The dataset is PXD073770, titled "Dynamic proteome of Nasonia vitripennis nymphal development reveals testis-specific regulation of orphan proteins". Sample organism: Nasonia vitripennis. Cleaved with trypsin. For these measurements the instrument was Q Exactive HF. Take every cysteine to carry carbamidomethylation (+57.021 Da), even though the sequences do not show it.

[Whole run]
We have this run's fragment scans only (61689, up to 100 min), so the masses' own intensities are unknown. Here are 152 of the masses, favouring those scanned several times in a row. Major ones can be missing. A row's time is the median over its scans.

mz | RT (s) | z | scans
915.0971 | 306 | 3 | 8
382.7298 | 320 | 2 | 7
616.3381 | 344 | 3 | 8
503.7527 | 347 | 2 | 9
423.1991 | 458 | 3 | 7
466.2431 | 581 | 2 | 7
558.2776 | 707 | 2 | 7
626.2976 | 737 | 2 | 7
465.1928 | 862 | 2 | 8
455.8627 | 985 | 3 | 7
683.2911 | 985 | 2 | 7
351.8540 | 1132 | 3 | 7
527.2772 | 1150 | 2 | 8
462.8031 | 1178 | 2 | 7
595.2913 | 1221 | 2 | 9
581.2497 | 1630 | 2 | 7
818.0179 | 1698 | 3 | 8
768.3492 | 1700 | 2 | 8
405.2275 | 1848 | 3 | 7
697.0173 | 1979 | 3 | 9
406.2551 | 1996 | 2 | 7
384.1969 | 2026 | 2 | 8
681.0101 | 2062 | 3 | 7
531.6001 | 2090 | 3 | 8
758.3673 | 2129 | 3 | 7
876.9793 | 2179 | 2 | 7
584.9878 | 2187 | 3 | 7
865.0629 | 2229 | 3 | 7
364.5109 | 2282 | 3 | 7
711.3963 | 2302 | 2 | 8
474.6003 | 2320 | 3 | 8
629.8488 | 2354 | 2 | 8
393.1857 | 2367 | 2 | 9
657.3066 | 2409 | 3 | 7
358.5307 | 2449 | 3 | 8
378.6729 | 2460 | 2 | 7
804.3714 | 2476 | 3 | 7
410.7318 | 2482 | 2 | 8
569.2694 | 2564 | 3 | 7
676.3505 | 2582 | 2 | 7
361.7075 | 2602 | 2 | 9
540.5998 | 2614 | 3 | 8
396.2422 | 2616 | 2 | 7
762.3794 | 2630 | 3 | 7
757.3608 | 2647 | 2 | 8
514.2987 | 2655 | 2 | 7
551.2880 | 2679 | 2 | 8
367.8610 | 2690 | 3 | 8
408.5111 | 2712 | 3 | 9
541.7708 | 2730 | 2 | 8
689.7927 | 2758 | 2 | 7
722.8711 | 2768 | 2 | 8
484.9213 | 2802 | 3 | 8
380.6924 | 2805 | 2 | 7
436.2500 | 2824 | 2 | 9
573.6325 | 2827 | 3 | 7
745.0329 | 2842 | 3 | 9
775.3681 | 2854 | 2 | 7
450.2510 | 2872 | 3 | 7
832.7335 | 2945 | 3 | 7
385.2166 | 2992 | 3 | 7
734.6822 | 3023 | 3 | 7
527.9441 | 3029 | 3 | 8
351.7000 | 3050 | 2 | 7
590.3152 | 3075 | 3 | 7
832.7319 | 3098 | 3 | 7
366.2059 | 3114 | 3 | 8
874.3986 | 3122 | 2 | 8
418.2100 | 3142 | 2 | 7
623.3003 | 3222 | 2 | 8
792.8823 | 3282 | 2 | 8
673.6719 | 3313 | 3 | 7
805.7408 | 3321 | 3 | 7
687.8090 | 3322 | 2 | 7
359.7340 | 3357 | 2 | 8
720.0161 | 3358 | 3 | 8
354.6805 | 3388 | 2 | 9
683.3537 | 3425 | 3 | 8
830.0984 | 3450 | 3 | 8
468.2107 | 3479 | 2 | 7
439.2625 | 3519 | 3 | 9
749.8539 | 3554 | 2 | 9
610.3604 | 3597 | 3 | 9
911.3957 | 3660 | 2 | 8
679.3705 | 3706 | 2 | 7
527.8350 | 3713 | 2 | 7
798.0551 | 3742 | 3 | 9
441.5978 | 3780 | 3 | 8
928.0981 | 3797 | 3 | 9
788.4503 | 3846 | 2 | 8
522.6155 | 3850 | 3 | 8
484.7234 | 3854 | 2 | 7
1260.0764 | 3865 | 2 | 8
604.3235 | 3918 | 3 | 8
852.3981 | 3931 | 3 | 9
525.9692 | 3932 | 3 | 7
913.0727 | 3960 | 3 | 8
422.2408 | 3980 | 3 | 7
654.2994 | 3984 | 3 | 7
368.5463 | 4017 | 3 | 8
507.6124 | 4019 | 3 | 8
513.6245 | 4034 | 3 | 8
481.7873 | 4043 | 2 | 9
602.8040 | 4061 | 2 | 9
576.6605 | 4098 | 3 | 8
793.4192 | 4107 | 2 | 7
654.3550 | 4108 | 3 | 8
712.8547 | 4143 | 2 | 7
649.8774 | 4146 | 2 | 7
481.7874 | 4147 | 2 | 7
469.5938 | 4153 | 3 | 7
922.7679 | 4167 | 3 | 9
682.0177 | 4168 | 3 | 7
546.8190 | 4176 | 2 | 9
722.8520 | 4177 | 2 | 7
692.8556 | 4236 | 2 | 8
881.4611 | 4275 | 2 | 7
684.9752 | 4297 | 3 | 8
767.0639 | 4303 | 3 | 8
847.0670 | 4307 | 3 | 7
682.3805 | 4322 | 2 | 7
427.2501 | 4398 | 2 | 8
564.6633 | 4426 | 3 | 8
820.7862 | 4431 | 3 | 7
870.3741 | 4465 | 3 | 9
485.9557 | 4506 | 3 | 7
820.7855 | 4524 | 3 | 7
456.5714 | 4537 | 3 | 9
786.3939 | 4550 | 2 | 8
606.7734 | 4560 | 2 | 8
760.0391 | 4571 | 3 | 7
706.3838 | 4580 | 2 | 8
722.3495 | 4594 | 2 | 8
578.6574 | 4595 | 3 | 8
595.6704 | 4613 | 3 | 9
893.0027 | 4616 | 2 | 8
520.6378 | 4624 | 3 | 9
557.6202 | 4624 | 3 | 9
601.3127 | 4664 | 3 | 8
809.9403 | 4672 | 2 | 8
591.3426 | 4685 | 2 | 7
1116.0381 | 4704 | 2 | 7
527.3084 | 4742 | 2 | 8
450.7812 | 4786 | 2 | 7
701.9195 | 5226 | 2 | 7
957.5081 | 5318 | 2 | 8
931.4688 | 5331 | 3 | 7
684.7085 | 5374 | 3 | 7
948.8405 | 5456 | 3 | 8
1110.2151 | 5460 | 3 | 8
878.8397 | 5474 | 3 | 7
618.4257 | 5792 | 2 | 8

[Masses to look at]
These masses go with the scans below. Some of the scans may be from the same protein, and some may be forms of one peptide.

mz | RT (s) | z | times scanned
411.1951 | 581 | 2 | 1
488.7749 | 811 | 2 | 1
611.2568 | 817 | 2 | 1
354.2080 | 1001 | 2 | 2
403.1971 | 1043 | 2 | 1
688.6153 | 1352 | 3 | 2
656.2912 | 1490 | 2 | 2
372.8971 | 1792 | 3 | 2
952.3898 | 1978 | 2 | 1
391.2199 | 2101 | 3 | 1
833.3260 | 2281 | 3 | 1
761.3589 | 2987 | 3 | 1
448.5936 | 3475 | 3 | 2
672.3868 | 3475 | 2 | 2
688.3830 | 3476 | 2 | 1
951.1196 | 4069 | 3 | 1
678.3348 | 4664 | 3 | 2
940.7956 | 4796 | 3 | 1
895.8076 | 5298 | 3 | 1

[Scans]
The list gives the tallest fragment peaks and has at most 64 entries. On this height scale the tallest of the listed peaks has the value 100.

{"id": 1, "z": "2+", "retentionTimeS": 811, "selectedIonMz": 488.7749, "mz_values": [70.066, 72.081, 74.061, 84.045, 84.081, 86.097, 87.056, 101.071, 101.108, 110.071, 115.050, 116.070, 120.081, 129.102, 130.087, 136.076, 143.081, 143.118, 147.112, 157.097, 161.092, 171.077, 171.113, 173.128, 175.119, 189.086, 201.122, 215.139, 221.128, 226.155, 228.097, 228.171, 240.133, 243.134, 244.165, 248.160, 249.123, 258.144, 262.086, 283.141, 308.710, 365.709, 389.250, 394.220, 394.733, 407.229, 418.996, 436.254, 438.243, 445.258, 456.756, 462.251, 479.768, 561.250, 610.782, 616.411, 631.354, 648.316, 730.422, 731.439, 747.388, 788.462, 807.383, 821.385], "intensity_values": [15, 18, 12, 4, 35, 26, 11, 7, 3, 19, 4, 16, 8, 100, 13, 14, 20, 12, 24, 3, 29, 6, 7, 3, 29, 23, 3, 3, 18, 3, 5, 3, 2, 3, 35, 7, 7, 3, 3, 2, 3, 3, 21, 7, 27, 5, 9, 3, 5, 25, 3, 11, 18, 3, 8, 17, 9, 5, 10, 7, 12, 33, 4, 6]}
Marked peaks: 175.12: y1 +R | 389.25: y3 +TI | 616.41: y5 +KV | 308.71: y5^2 | 731.44: y6 +D | 788.46: y7 +G | 394.73: y7^2 | 445.26: y8^2 +T | 189.09: b2 +ST | 436.25: y8-H2O^2 | 171.08: b2-H2O | 228.10: b3-H2O | 161.09: a2 | 479.77: p-H2O^2 | 72.08: imm V | 74.06: imm T | 84.08: imm K-NH3 | 86.10: imm L/I | 101.11: imm K
Candidate peptides:
1) STGDKVTIR 99%

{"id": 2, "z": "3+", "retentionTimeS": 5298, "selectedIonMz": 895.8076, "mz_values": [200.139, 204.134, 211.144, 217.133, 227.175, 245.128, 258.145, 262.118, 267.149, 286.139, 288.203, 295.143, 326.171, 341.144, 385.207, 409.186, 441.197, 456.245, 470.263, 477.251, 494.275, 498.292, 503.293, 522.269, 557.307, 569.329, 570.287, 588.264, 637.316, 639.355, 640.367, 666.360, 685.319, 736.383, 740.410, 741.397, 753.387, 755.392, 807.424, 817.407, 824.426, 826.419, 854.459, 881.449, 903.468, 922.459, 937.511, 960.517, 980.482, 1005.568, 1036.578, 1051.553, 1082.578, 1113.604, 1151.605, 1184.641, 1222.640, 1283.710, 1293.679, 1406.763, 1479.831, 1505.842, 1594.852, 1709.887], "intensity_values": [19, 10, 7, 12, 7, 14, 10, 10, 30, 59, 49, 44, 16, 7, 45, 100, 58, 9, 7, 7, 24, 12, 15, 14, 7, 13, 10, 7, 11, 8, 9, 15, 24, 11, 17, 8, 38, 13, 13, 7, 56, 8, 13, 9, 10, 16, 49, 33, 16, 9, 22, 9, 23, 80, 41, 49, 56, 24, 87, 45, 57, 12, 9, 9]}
Marked peaks: 288.20: y2 +IR | 639.36: y5 +HVD | 740.41: y6 +T | 903.47: y7 +Y | 1113.60: y9 +PL | 557.31: y9^2 | 1184.64: y10 +A | 1283.71: y11 +V | 1479.83: y13 +PV | 1594.85: y14 +D | 1709.89: y15 +D | 960.52: y17^2 +PL | 1082.58: y19^2 +PF | 295.14: b2 +FF | 409.19: b3 +N | 522.27: b4 +I | 267.15: a2 | 494.28: a4 | 326.17: int(PLD) | 441.20: int(PLDD) | 637.32: int(PLDDPV) | 685.32: int(PFPLDD)
Candidate peptides:
1) FFNIPFPLDDPVVAPLYTHVDIR 99%

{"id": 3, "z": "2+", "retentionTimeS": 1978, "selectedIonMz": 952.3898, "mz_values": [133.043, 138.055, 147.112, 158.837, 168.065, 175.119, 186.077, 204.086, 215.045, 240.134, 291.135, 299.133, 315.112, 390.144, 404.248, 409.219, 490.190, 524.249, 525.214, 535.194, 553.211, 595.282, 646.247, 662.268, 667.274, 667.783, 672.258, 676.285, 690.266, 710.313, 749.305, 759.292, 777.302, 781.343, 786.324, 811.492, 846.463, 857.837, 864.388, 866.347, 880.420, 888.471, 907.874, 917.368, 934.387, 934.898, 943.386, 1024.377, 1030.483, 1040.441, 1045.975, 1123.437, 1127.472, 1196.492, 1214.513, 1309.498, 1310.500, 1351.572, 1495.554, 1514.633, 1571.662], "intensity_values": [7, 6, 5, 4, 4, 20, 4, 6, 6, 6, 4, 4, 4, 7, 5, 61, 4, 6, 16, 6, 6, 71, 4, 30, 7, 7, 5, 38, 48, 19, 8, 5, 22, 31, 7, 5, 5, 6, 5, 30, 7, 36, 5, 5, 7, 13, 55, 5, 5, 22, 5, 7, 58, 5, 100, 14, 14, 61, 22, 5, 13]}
Marked peaks: 175.12: y1 +R | 409.22: y3 +SF | 524.25: y4 +D | 595.28: y5 +A | 710.31: y6 +D | 781.34: y7 +A | 880.42: y8 +V | 1040.44: y9 +C | 1127.47: y10 +S | 1214.51: y11 +S | 1351.57: y12 +H | 676.29: y12^2 | 1514.63: y13 +Y | 1571.66: y14 +G | 786.32: y14^2 | 866.35: y15^2 +C | 390.14: b4 | 553.21: b5 +Y | 690.27: b6 +H | 777.30: b7 +S | 1024.38: b9 +SC | 1123.44: b10 +V | 1309.50: b12 +AD | 1495.55: b14 +AD | 1196.49: y11-H2O | 667.27: y12-H2O^2 | 667.78: y12-NH3^2 | 749.31: y13-NH3^2 | 857.84: y15-NH3^2 | 907.87: y16-H2O^2 | 315.11: b3-H2O | 535.19: b5-H2O | 672.26: b6-H2O | 759.29: b7-H2O | 646.25: b12-H2O^2 | 525.21: a5 | 662.27: a6 | 943.39: p-H2O^2 | 133.04: imm C(cam) | 1310.50: b12 isotope
Candidate peptides:
1) ATCGYHSSCVADADSFR 99%

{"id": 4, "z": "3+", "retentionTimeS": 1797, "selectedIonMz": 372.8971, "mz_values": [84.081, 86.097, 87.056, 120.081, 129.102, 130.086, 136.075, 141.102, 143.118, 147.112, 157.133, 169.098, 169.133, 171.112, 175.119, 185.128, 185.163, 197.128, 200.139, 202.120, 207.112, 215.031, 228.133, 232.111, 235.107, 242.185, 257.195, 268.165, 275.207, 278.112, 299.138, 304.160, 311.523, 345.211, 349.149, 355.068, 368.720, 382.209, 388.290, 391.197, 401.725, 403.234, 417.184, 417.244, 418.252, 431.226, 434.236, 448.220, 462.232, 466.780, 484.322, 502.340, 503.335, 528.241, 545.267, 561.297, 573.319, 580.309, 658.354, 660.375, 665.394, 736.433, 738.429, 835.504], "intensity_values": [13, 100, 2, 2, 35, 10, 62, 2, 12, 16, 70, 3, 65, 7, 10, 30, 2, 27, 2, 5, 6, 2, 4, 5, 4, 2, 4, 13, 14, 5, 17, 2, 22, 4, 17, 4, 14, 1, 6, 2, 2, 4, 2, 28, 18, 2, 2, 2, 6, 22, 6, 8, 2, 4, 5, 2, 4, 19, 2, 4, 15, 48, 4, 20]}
Marked peaks: 147.11: y1 +K | 275.21: y2 +K | 388.29: y3 +I | 665.39: y5 +YN | 736.43: y6 +A | 368.72: y6^2 | 835.50: y7 +V | 418.25: y7^2 | 466.78: y8^2 +P | 311.52: y8^3 | 185.13: b2 +LA | 129.10: y1-H2O | 130.09: y1-NH3 | 257.20: y2-H2O | 484.32: y4-H2O | 157.13: a2 | 141.10: int(AP-CO) | 143.12: int(VA-CO) | 169.10: int(AP) | 169.13: int(PV-CO) | 171.11: int(VA) | 197.13: int(PV) | 200.14: int(NI-CO) | 207.11: int(AY-CO) | 228.13: int(NI) | 235.11: int(AY) | 242.19: int(IK) | 268.17: int(APV) | 278.11: int(YN) | 349.15: int(AYN) | 391.20: int(YNI) | 431.23: int(PVAY) | 448.22: int(VAYN) | 462.23: int(AYNI) | 545.27: int(PVAYN) | 658.35: int(PVAYNI) | 84.08: imm K-NH3 | 86.10: imm L/I | 87.06: imm N | 136.08: imm Y
Candidate peptides:
1) LAPVAYNIKK 99%

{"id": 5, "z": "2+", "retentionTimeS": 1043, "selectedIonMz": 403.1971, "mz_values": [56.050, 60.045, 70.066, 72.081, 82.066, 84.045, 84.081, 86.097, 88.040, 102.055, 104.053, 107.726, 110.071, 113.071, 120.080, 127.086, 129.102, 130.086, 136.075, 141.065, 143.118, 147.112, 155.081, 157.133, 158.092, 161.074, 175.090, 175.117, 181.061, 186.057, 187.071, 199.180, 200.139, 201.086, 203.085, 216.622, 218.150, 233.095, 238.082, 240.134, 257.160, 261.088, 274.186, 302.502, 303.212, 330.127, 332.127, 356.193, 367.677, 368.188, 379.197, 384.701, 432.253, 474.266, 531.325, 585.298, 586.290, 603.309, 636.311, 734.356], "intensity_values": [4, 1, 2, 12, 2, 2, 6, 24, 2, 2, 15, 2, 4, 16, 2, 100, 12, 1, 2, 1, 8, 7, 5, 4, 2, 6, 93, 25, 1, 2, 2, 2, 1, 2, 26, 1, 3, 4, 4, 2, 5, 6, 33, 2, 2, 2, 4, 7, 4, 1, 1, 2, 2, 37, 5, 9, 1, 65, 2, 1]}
Marked peaks: 175.12: y1 +R | 274.19: y2 +V | 474.27: y4 +AE | 603.31: y5 +E | 734.36: y6 +M | 367.68: y6^2 | 203.09: b2 +AM | 332.13: b3 +E | 158.09: y1-NH3 | 257.16: y2-NH3 | 585.30: y5-H2O | 175.09: a2 | 201.09: int(EA) | 233.10: int(ME-CO) | 261.09: int(ME) | 330.13: int(EAE) | 72.08: imm V | 84.05: imm E-H2O | 102.06: imm E | 104.05: imm M
Candidate peptides:
1) AMEAEVR 99%

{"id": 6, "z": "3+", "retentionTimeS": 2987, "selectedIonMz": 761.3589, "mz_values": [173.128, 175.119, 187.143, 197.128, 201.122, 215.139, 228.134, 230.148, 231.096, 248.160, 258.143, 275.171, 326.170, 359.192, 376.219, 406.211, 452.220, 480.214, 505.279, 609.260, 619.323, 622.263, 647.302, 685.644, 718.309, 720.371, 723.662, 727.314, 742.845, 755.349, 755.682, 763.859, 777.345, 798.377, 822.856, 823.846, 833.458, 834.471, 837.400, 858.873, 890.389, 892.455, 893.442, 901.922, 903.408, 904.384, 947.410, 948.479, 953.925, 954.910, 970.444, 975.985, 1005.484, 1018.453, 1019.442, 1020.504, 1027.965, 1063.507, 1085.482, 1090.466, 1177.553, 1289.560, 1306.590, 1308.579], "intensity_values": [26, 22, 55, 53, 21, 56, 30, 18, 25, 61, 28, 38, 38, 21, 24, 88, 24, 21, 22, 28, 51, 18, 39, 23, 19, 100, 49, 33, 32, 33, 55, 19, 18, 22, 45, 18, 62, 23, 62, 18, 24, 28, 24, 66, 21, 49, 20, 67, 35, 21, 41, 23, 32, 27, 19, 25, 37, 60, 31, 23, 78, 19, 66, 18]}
Marked peaks: 248.16: y2 +TK | 376.22: y3 +Q | 798.38: y6 +CYV | 763.86: y12^2 | 837.40: y13^2 +F | 901.92: y14^2 +E | 970.44: y15^2 +H | 647.30: y15^3 | 1027.97: y16^2 +D | 685.64: y16^3 | 723.66: y17^3 +N | 228.13: b2 +IN | 480.21: b4 +DH | 609.26: b5 +E | 622.26: b10^2 | 742.85: b12^2 +LQ | 822.86: b13^2 +C | 904.38: b14^2 +Y | 953.93: b15^2 +V | 230.15: y2-H2O | 359.19: y3-NH3 | 1019.44: y16-NH3^2 | 755.35: p-H2O^3 | 755.68: p-NH3^3
Candidate peptides:
1) INDHEFTDRDLQCYVQTK 99%
Probably co-isolated: LTENDDLTNVMQK, 2+, precursor 760.87. Ions: 215.14: b2 | 275.17: y2 | 406.21: y3 | 505.28: y4 | 619.32: y5 | 720.37: y6 | 833.46: y7 | 948.48: y8 | 1063.51: y9 | 1177.55: y10 | 1306.59: y11

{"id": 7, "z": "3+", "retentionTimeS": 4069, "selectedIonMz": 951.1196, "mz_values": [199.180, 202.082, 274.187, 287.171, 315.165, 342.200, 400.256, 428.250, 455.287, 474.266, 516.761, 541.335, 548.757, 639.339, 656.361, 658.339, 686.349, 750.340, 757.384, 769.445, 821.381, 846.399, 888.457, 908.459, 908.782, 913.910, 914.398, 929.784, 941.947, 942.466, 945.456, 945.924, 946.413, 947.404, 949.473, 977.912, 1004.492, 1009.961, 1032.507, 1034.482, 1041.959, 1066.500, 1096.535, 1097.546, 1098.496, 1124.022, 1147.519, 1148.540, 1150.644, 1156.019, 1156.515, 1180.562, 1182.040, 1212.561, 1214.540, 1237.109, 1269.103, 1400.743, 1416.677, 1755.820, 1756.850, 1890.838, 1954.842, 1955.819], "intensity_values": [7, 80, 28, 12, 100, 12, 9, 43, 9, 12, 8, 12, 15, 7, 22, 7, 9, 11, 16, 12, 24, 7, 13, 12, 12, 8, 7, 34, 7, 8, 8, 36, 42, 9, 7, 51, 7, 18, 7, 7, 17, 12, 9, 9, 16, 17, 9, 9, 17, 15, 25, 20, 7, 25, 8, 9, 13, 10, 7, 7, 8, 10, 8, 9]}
Marked peaks: 274.19: y2 +VR | 474.27: y4 +AE | 750.34: y6 +M[+15.9949]E | 821.38: y7 +A | 949.47: y8 +K | 548.76: y9^2 +M[+15.9949] | 977.91: y16^2 | 1041.96: y17^2 +K | 1098.50: y18^2 +I | 1156.02: y19^2 +D | 1212.56: y20^2 +L | 1269.10: y21^2 +I | 846.40: y21^3 | 202.08: b2 +SN | 315.17: b3 +I | 428.25: b4 +I | 541.34: b5 +L | 656.36: b6 +D | 769.45: b7 +I | 1755.82: b15 | 686.35: y6-CH4SO | 757.38: y7-CH4SO | 1032.51: y9-CH4SO | 516.76: y9-CH4SO^2 | 1009.96: y17-CH4SO^2 | 1066.50: y18-CH4SO^2 | 1180.56: y20-CH4SO^2 | 639.34: b6-NH3 | 287.17: a3 | 400.26: a4 | 929.78: p-CH4SO^3 | 945.46: p-NH3^3 | 342.20: int(ILD) | 455.29: int(IILD) | 1156.52: y19^2 isotope
Candidate peptides:
1) SNIILDIKPWDDETDM[+15.9949]KAM[+15.9949]EAEVR 99%

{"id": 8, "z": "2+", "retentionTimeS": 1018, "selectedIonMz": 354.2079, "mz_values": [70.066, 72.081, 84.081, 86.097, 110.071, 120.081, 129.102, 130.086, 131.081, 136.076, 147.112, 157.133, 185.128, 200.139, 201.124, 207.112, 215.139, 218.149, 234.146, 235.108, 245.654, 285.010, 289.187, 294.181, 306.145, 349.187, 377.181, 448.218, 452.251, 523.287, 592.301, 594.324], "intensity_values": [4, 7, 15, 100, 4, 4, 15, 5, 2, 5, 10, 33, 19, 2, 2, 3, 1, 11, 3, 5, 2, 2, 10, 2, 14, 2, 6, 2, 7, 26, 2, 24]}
Marked peaks: 147.11: y1 +K | 218.15: y2 +A | 289.19: y3 +A | 452.25: y4 +Y | 523.29: y5 +A | 594.32: y6 +A | 185.13: b2 +LA | 129.10: y1-H2O | 130.09: y1-NH3 | 200.14: y2-H2O | 201.12: y2-NH3 | 157.13: a2 | 207.11: int(AY-CO) | 235.11: int(AY) | 306.15: int(AAY) | 377.18: int(AAYA) | 84.08: imm K-NH3 | 86.10: imm L/I | 136.08: imm Y
Candidate peptides:
1) LAAYAAK 99%

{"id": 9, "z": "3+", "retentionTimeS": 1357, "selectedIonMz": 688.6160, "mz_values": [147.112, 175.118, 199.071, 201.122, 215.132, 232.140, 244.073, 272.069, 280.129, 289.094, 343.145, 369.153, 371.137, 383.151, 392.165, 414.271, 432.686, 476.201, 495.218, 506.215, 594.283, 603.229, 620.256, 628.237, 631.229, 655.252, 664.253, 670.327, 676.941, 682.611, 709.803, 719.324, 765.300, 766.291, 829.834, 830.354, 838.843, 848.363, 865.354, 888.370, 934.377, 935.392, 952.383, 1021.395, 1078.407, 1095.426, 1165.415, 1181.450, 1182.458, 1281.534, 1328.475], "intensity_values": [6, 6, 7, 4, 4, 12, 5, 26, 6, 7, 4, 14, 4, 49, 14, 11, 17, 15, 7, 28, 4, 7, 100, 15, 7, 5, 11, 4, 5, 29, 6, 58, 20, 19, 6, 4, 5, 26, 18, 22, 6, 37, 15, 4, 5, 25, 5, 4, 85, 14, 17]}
Marked peaks: 175.12: y1 +R | 232.14: y2 +G | 392.17: y3 +C | 506.22: y4 +N | 620.26: y5 +N | 719.32: y6 +V | 848.36: y7 +E | 935.39: y8 +S | 1095.43: y9 +C | 1182.46: y10 +S | 1281.53: y11 +V | 709.80: y12^2 +H | 838.84: y14^2 +EE | 888.37: y15^2 +V | 289.09: b2 +QC | 603.23: y5-NH3 | 830.35: y7-H2O | 1078.41: y9-NH3 | 1165.42: y10-NH3 | 829.83: y14-H2O^2 | 272.07: b2-NH3 | 371.14: b3-NH3 | 628.24: b5-H2O | 765.30: b6-H2O | 766.29: b6-NH3 | 383.15: b6-H2O^2 | 865.35: b7-NH3 | 432.69: b7-H2O^2 | 952.38: b8-NH3 | 476.20: b8-H2O^2 | 1328.48: b11-NH3 | 664.25: b11-H2O^2 | 682.61: p-H2O^3 | 495.22: int(VEEH)
Candidate peptides:
1) QCVEEHVSCSEVNNCGR 99%

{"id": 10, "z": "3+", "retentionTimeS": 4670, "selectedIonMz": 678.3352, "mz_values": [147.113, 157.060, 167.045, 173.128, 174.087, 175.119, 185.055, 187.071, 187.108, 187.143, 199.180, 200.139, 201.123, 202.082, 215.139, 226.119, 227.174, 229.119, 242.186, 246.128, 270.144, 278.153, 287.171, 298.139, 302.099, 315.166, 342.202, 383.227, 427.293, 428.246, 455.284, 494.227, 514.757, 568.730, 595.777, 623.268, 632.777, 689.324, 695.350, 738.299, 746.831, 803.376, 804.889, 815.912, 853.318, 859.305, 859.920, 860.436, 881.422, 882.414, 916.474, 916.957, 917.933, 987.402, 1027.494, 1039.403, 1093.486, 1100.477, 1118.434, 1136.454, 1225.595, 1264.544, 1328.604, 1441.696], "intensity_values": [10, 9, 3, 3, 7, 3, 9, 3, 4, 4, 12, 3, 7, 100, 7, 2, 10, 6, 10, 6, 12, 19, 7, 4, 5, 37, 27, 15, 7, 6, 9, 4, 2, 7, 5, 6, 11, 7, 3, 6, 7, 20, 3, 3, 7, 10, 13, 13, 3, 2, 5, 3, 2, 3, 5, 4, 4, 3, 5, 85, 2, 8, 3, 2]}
Compared with scan 7, this peptide measures about 818.35 Da lighter. Shared peaks include scan 7's b2, b3 and b4. Shifted by that mass, divided by the ion's charge: scan 7's y16^2 to 568.73 (y9^2 here), y17^2 to 632.78 (y10^2 here), y18^2 to 689.32 (y11^2 here), y19^2 to 746.83 (y12^2 here), y20^2 to 803.38 (y13^2 here).
Marked peaks: 147.11: y1 +K | 278.15: y2 +M | 494.23: y4 +TD | 623.27: y5 +E | 738.30: y6 +D | 853.32: y7 +D | 1039.40: y8 +W | 1136.45: y9 +P | 568.73: y9^2 | 1264.54: y10 +K | 632.78: y10^2 | 689.32: y11^2 +I | 746.83: y12^2 +D | 803.38: y13^2 +L | 859.92: y14^2 +I | 202.08: b2 +SN | 315.17: b3 +I | 428.25: b4 +I | 1118.43: y9-H2O | 185.06: b2-NH3 | 298.14: b3-NH3 | 174.09: a2 | 287.17: a3 | 199.18: int(II-CO) | 201.12: int(LD-CO) | 227.17: int(II) | 229.12: int(LD) | 242.19: int(IK) | 342.20: int(ILD) | 455.28: int(IILD)
Candidate peptides:
1) SNIILDIKPWDDETDMK 99%

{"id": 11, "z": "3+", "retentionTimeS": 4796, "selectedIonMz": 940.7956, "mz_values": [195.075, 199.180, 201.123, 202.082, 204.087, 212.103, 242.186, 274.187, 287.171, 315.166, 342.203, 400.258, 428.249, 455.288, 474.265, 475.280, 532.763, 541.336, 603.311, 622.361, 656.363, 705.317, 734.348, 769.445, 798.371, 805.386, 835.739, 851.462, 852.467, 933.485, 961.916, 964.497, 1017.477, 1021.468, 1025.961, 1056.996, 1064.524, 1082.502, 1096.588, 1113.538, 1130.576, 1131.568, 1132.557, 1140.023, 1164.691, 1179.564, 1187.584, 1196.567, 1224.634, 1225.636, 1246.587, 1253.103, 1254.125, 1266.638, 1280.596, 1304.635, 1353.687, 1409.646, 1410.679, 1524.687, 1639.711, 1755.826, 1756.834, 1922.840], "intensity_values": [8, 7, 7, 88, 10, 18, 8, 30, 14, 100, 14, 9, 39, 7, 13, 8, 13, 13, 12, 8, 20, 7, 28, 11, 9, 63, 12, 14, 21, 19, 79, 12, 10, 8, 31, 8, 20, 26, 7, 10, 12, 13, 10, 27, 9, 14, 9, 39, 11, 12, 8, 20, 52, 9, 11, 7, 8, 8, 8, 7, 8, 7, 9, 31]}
Marked peaks: 274.19: y2 +VR | 474.27: y4 +AE | 603.31: y5 +E | 734.35: y6 +M | 805.39: y7 +A | 933.49: y8 +K | 1064.52: y9 +M | 532.76: y9^2 | 1179.56: y10 +D | 1280.60: y11 +T | 1409.65: y12 +E | 705.32: y12^2 | 1524.69: y13 +D | 1639.71: y14 +D | 1922.84: y16 +PW | 961.92: y16^2 | 1025.96: y17^2 +K | 1082.50: y18^2 +I | 1140.02: y19^2 +D | 1196.57: y20^2 +L | 1253.10: y21^2 +I | 835.74: y21^3 | 202.08: b2 +SN | 315.17: b3 +I | 428.25: b4 +I | 541.34: b5 +L | 656.36: b6 +D | 769.45: b7 +I | 1755.83: b15 | 287.17: a3 | 400.26: a4 | 242.19: int(IK) | 342.20: int(ILD) | 455.29: int(IILD) | 1756.83: b15 isotope
Candidate peptides:
1) SNIILDIKPWDDETDMKAMEAEVR via the M+1 peak 99%

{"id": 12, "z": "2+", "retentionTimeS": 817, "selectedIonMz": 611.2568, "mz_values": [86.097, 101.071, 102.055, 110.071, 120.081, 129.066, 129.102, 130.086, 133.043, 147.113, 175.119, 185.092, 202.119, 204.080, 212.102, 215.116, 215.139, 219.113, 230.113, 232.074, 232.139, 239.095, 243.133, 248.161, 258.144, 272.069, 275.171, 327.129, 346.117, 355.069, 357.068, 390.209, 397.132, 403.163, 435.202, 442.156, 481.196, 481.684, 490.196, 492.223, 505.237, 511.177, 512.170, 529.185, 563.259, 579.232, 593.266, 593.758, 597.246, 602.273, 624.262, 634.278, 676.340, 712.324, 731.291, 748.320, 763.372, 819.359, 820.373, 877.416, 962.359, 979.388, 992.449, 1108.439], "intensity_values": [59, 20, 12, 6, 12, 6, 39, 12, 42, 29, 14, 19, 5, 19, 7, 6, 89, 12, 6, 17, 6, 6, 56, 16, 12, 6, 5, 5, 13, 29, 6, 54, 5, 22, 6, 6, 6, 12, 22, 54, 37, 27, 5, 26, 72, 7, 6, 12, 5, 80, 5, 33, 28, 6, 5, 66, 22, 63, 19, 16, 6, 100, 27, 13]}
Marked peaks: 175.12: y1 +R | 232.14: y2 +G | 390.21: y4 +GT | 505.24: y5 +D | 634.28: y6 +E | 748.32: y7 +N | 819.36: y8 +A | 979.39: y9 +C | 490.20: y9^2 | 1108.44: y10 +E | 243.13: b2 +LE | 403.16: b3 +C | 215.12: y2-NH3 | 731.29: y7-NH3 | 962.36: y9-NH3 | 481.20: y9-H2O^2 | 481.68: y9-NH3^2 | 215.14: a2 | 204.08: int(CA-CO) | 232.07: int(CA) | 346.12: int(CAN) | 86.10: imm L/I | 102.06: imm E | 133.04: imm C(cam)
Candidate peptides:
1) LECANEDGTGR 90%
Probably co-isolated: QTDNSLAGCQK, 2+, precursor 611.28. Ions: 147.11: y1 | 230.11: b2 | 275.17: y2 | 435.20: y3 | 492.22: y4 | 563.26: y5 | 676.34: y6 | 763.37: y7 | 877.42: y8 | 992.45: y9

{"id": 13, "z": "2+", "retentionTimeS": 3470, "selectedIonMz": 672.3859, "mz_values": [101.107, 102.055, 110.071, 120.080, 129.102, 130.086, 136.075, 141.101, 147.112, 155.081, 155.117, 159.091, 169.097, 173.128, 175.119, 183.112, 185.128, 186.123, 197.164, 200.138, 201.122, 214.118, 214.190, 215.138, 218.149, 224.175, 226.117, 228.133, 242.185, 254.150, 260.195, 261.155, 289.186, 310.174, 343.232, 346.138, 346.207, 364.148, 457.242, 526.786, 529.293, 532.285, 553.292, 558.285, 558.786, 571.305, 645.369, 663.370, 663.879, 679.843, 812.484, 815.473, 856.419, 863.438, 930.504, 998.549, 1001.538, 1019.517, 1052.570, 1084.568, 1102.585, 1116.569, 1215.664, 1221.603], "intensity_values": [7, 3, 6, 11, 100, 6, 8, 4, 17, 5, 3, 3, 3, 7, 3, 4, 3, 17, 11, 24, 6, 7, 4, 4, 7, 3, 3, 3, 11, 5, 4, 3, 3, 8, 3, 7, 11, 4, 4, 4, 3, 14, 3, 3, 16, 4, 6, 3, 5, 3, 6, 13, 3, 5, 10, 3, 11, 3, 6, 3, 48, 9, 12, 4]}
Marked peaks: 147.11: y1 +K | 218.15: y2 +A | 289.19: y3 +A | 346.21: y4 +G | 532.29: y5 +W | 645.37: y6 +L | 815.47: y8 +GL | 930.50: y9 +D | 1001.54: y10 +A | 1102.59: y11 +T | 1215.66: y12 +I | 242.19: b2 +KI | 343.23: b3 +T | 529.29: b5 +AD | 812.48: b8 +GLL | 129.10: y1-H2O | 130.09: y1-NH3 | 200.14: y2-H2O | 201.12: y2-NH3 | 457.24: y9-NH3^2 | 1084.57: y11-H2O | 224.18: b2-H2O | 101.11: a1 | 214.19: a2 | 215.14: int(IT) | 159.09: imm W
Candidate peptides:
1) KITADGLLWGAAK 99%

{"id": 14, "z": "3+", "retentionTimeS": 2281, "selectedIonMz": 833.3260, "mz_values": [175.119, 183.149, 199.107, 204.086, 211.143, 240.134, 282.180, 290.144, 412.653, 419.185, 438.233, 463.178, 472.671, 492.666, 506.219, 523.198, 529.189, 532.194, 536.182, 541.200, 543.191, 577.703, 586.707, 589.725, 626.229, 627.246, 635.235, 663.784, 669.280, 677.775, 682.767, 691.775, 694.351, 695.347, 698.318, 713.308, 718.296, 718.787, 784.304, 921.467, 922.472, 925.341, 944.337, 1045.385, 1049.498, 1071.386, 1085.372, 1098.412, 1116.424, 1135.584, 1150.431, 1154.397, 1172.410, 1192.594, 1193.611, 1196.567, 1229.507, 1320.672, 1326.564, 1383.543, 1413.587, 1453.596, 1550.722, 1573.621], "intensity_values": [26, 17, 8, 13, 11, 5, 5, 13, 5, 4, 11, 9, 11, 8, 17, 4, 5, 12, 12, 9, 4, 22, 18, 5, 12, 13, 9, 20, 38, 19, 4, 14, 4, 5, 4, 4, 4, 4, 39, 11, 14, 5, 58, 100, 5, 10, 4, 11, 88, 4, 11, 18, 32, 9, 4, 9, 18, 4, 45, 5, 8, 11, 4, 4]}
Marked peaks: 175.12: y1 +R | 290.14: y2 +D | 419.19: y3 +E | 506.22: y4 +S | 669.28: y5 +Y | 784.30: y6 +D | 944.34: y7 +C | 472.67: y7^2 | 1045.39: y8 +T | 523.20: y8^2 | 1116.42: y9 +A | 1229.51: y10 +L | 1326.56: y11 +P | 663.78: y11^2 | 1413.59: y12 +S | 1573.62: y13 +C | 1150.43: y19^2 | 199.11: b2 +TP | 925.34: b8 | 463.18: b8^2 | 1085.37: b9 +C | 543.19: b9^2 | 1172.41: b10 +S | 586.71: b10^2 | 635.24: b11^2 +P | 691.78: b12^2 +L | 1453.60: b13 +A | 1098.41: y9-H2O | 1154.40: b10-H2O | 577.70: b10-H2O^2 | 626.23: b11-H2O^2 | 682.77: b12-H2O^2 | 718.30: b13-H2O^2 | 718.79: b13-NH3^2 | 183.15: int(PL-CO) | 211.14: int(PL) | 282.18: int(PLA)
Candidate peptides:
1) TPCDQAHDCSPLATCDYSEDR 99%

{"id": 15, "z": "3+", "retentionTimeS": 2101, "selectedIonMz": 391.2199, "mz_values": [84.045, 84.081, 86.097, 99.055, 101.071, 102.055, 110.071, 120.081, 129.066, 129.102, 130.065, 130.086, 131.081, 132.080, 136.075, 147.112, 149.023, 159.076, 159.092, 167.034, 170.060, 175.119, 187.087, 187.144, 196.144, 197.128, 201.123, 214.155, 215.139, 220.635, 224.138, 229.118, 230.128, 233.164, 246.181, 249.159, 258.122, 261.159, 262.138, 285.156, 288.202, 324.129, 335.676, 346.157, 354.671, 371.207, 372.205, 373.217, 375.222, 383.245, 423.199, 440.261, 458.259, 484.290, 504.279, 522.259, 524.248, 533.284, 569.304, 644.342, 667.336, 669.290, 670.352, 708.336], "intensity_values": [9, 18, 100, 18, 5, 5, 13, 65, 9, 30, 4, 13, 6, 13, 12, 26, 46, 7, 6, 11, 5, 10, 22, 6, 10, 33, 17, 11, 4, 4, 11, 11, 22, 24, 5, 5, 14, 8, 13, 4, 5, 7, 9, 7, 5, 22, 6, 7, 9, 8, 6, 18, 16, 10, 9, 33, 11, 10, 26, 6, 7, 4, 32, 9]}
Marked peaks: 147.11: y1 +K | 246.18: y2 +V | 569.30: y5 +GEH | 285.16: y5^2 | 670.35: y6 +T | 335.68: y6^2 | 129.10: y1-H2O | 130.09: y1-NH3 | 224.14: b2-H2O | 371.21: b3-H2O | 484.29: b4-H2O | 101.07: a1 | 214.16: a2 | 324.13: int(GEH) | 423.20: int(GEHV) | 84.05: imm E-H2O | 84.08: imm K-NH3 | 86.10: imm L/I | 102.06: imm E | 110.07: imm H | 120.08: imm F
Candidate peptides:
1) QIFLTGEHVK 98%

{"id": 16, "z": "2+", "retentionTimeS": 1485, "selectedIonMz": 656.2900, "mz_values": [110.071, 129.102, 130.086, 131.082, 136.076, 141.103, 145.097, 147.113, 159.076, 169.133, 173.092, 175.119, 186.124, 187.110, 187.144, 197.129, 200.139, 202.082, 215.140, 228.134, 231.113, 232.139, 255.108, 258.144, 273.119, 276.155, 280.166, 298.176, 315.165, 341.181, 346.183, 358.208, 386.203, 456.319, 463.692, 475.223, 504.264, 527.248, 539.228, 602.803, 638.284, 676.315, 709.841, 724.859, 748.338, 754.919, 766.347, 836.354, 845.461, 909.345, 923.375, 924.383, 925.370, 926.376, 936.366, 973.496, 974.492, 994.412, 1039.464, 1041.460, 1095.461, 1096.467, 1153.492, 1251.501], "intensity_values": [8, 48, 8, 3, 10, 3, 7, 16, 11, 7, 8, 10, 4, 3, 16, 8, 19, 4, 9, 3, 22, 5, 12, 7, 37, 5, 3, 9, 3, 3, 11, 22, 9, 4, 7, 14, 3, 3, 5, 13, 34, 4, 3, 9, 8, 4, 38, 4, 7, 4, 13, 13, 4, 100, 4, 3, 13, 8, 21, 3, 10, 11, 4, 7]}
Marked peaks: 175.12: y1 +R | 232.14: y2 +G | 346.18: y3 +N | 475.22: y4 +E | 638.28: y5 +Y | 766.35: y6 +Q | 926.38: y7 +C | 463.69: y7^2 | 1039.46: y8 +I | 1153.49: y9 +N | 159.08: b2 +AS | 273.12: b3 +N | 386.20: b4 +I | 748.34: y6-H2O | 909.35: y7-NH3 | 255.11: b3-H2O | 131.08: a2 | 358.21: a4 | 200.14: int(NI-CO) | 202.08: int(SN) | 228.13: int(NI) | 315.17: int(SNI) | 136.08: imm Y
Candidate peptides:
1) ASNICQYENGR 99%

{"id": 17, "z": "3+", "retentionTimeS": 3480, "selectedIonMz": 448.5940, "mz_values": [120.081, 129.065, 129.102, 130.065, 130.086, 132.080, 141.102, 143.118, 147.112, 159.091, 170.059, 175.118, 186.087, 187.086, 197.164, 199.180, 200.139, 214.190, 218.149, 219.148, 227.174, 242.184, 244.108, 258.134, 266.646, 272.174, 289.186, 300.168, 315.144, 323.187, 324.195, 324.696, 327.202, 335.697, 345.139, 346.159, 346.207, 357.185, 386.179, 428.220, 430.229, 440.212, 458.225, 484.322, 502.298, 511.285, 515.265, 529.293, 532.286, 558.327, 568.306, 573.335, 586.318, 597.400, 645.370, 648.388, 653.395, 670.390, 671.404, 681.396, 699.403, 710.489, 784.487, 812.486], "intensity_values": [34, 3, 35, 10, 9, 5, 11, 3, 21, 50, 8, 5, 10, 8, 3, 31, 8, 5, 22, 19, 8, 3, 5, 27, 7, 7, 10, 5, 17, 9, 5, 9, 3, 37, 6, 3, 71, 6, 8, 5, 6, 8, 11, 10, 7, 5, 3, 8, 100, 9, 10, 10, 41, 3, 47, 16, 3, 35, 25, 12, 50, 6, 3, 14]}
The same neutral mass as scan 13, at another charge and at about the same time. Recurring here: that scan's b5, b8, y1, y2, y3, y4, y5 and y6.
Marked peaks: 147.11: y1 +K | 218.15: y2 +A | 289.19: y3 +A | 346.21: y4 +G | 532.29: y5 +W | 266.65: y5^2 | 645.37: y6 +L | 323.19: y6^2 | 242.18: b2 +KI | 529.29: b5 +TAD | 586.32: b6 +G | 699.40: b7 +L | 812.49: b8 +L | 129.10: y1-H2O | 130.09: y1-NH3 | 200.14: y2-H2O | 515.27: y5-NH3 | 258.13: y5-NH3^2 | 511.29: b5-H2O | 568.31: b6-H2O | 681.40: b7-H2O | 214.19: a2 | 558.33: a6 | 671.40: a7 | 784.49: a8 | 129.07: int(GA) | 199.18: int(LL-CO) | 227.17: int(LL) | 244.11: int(WG) | 272.17: int(LW-CO) | 300.17: int(LW) | 315.14: int(WGA) | 345.14: int(TADG) | 386.18: int(WGAA) | 159.09: imm W
Candidate peptides:
1) KITADGLLWGAAK 99%

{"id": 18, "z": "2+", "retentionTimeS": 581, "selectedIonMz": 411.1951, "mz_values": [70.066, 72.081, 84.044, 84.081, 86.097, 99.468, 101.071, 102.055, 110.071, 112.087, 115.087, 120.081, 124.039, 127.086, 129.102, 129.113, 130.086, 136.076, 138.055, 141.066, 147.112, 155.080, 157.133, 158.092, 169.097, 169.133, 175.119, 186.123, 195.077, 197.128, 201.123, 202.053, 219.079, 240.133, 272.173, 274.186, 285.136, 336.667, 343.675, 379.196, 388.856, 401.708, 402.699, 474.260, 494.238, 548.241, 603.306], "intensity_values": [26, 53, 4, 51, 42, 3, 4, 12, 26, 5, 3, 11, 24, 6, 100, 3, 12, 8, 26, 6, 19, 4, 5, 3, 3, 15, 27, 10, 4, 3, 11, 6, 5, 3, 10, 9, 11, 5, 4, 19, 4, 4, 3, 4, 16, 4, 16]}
Relative to scan 5, this peptide measures about 16.00 Da heavier. Recurring here: scan 5's y1, y2, y4 and y5. Shifted by that mass: that scan's b2 to 219.08.
Marked peaks: 175.12: y1 +R | 274.19: y2 +V | 474.26: y4 +AE | 603.31: y5 +E | 219.08: b2 +AM[+15.9949] | 158.09: y1-NH3 | 155.08: b2-CH4SO | 379.20: p-CH4SO^2 | 72.08: imm V | 84.04: imm E-H2O | 102.06: imm E | 112.09: imm R-NH3 | 129.11: imm R
Candidate peptides:
1) AM[+15.9949]EAEVR 95%

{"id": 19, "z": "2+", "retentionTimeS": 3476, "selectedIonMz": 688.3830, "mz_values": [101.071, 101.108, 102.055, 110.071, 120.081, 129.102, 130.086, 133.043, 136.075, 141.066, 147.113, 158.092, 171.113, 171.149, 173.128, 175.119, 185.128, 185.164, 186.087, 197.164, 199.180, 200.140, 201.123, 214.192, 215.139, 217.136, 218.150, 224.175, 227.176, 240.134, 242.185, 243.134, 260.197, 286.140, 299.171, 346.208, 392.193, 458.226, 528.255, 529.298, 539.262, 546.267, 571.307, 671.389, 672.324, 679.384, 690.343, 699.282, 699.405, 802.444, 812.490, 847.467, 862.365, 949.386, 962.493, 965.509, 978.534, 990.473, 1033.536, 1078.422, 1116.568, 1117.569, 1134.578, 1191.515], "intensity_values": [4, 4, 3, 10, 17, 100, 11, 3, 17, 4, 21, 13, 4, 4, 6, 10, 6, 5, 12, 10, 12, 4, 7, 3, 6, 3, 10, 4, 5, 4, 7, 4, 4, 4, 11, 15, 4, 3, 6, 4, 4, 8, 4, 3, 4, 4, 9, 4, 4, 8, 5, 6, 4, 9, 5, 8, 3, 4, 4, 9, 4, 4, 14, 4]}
Against scan 17, this peptide measures about 31.99 Da heavier. Recurring here: that scan's b2, b5, b7, b8, y1, y2 and y4.
Marked peaks: 147.11: y1 +K | 218.15: y2 +A | 346.21: y4 +GA | 847.47: y8 | 962.49: y9 +D | 1033.54: y10 +A | 1134.58: y11 +T | 242.19: b2 +KI | 529.30: b5 +TAD | 699.41: b7 +GL | 812.49: b8 +L | 129.10: y1-H2O | 130.09: y1-NH3 | 200.14: y2-H2O | 201.12: y2-NH3 | 1116.57: y11-H2O | 224.18: b2-H2O | 101.11: a1 | 214.19: a2 | 286.14: int(DGL) | 1117.57: y11-H2O isotope
Candidate peptides:
1) KITADGLLW[+31.9898]GAAK 90%

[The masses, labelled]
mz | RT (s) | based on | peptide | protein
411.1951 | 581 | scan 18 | AM[+15.9949]EAEVR | Elongation factor 1-delta (A0A7M7LIX1)
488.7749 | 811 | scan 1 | STGDKVTIR | Nidogen (A0A7M7Q578)
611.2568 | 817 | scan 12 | LECANEDGTGR | Nidogen (A0A7M7Q578)
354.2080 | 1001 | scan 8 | LAAYAAK | Elongation factor 1-delta (A0A7M7LIX1)
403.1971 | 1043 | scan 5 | AMEAEVR | Elongation factor 1-delta (A0A7M7LIX1)
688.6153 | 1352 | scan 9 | QCVEEHVSCSEVNNCGR | Nidogen (A0A7M7Q578)
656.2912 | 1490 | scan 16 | ASNICQYENGR | Nidogen (A0A7M7Q578)
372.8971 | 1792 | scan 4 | LAPVAYNIKK | Elongation factor 1-delta (A0A7M7LIX1)
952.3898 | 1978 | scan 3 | ATCGYHSSCVADADSFR | Nidogen (A0A7M7Q578)
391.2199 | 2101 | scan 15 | QIFLTGEHVK | Nidogen (A0A7M7Q578)
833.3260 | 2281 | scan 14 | TPCDQAHDCSPLATCDYSEDR | Nidogen (A0A7M7Q578)
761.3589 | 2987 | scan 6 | INDHEFTDRDLQCYVQTK | Nidogen (A0A7M7Q578)
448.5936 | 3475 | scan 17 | KITADGLLWGAAK | Elongation factor 1-delta (A0A7M7LIX1)
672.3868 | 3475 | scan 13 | KITADGLLWGAAK | Elongation factor 1-delta (A0A7M7LIX1)
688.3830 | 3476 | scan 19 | KITADGLLW[+31.9898]GAAK | Elongation factor 1-delta (A0A7M7LIX1)
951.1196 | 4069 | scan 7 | SNIILDIKPWDDETDM[+15.9949]KAM[+15.9949]EAEVR | Elongation factor 1-delta (A0A7M7LIX1)
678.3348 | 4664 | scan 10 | SNIILDIKPWDDETDMK | Elongation factor 1-delta (A0A7M7LIX1)
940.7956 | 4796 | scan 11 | SNIILDIKPWDDETDMKAMEAEVR via the M+1 peak | Elongation factor 1-delta (A0A7M7LIX1)
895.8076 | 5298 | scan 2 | FFNIPFPLDDPVVAPLYTHVDIR | Nidogen (A0A7M7Q578)

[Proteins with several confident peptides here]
- Scans 1, 2, 3, 6, 9, 12, 14, 15 and 16: 9 peptides of Nidogen (A0A7M7Q578). These scans cover residues 92-114, 332-349, 410-418, 550-566, 671-691, 974-990, 1212-1232 and 1333-1343 of its 1377 residues.
- Scans 4, 5, 7, 8, 10, 11, 13, 17, 18 and 19: 6 peptides of Elongation factor 1-delta (100117276, A0A7M7LIX1). These scans cover residues 325-331 and 342-388 of its 427 residues.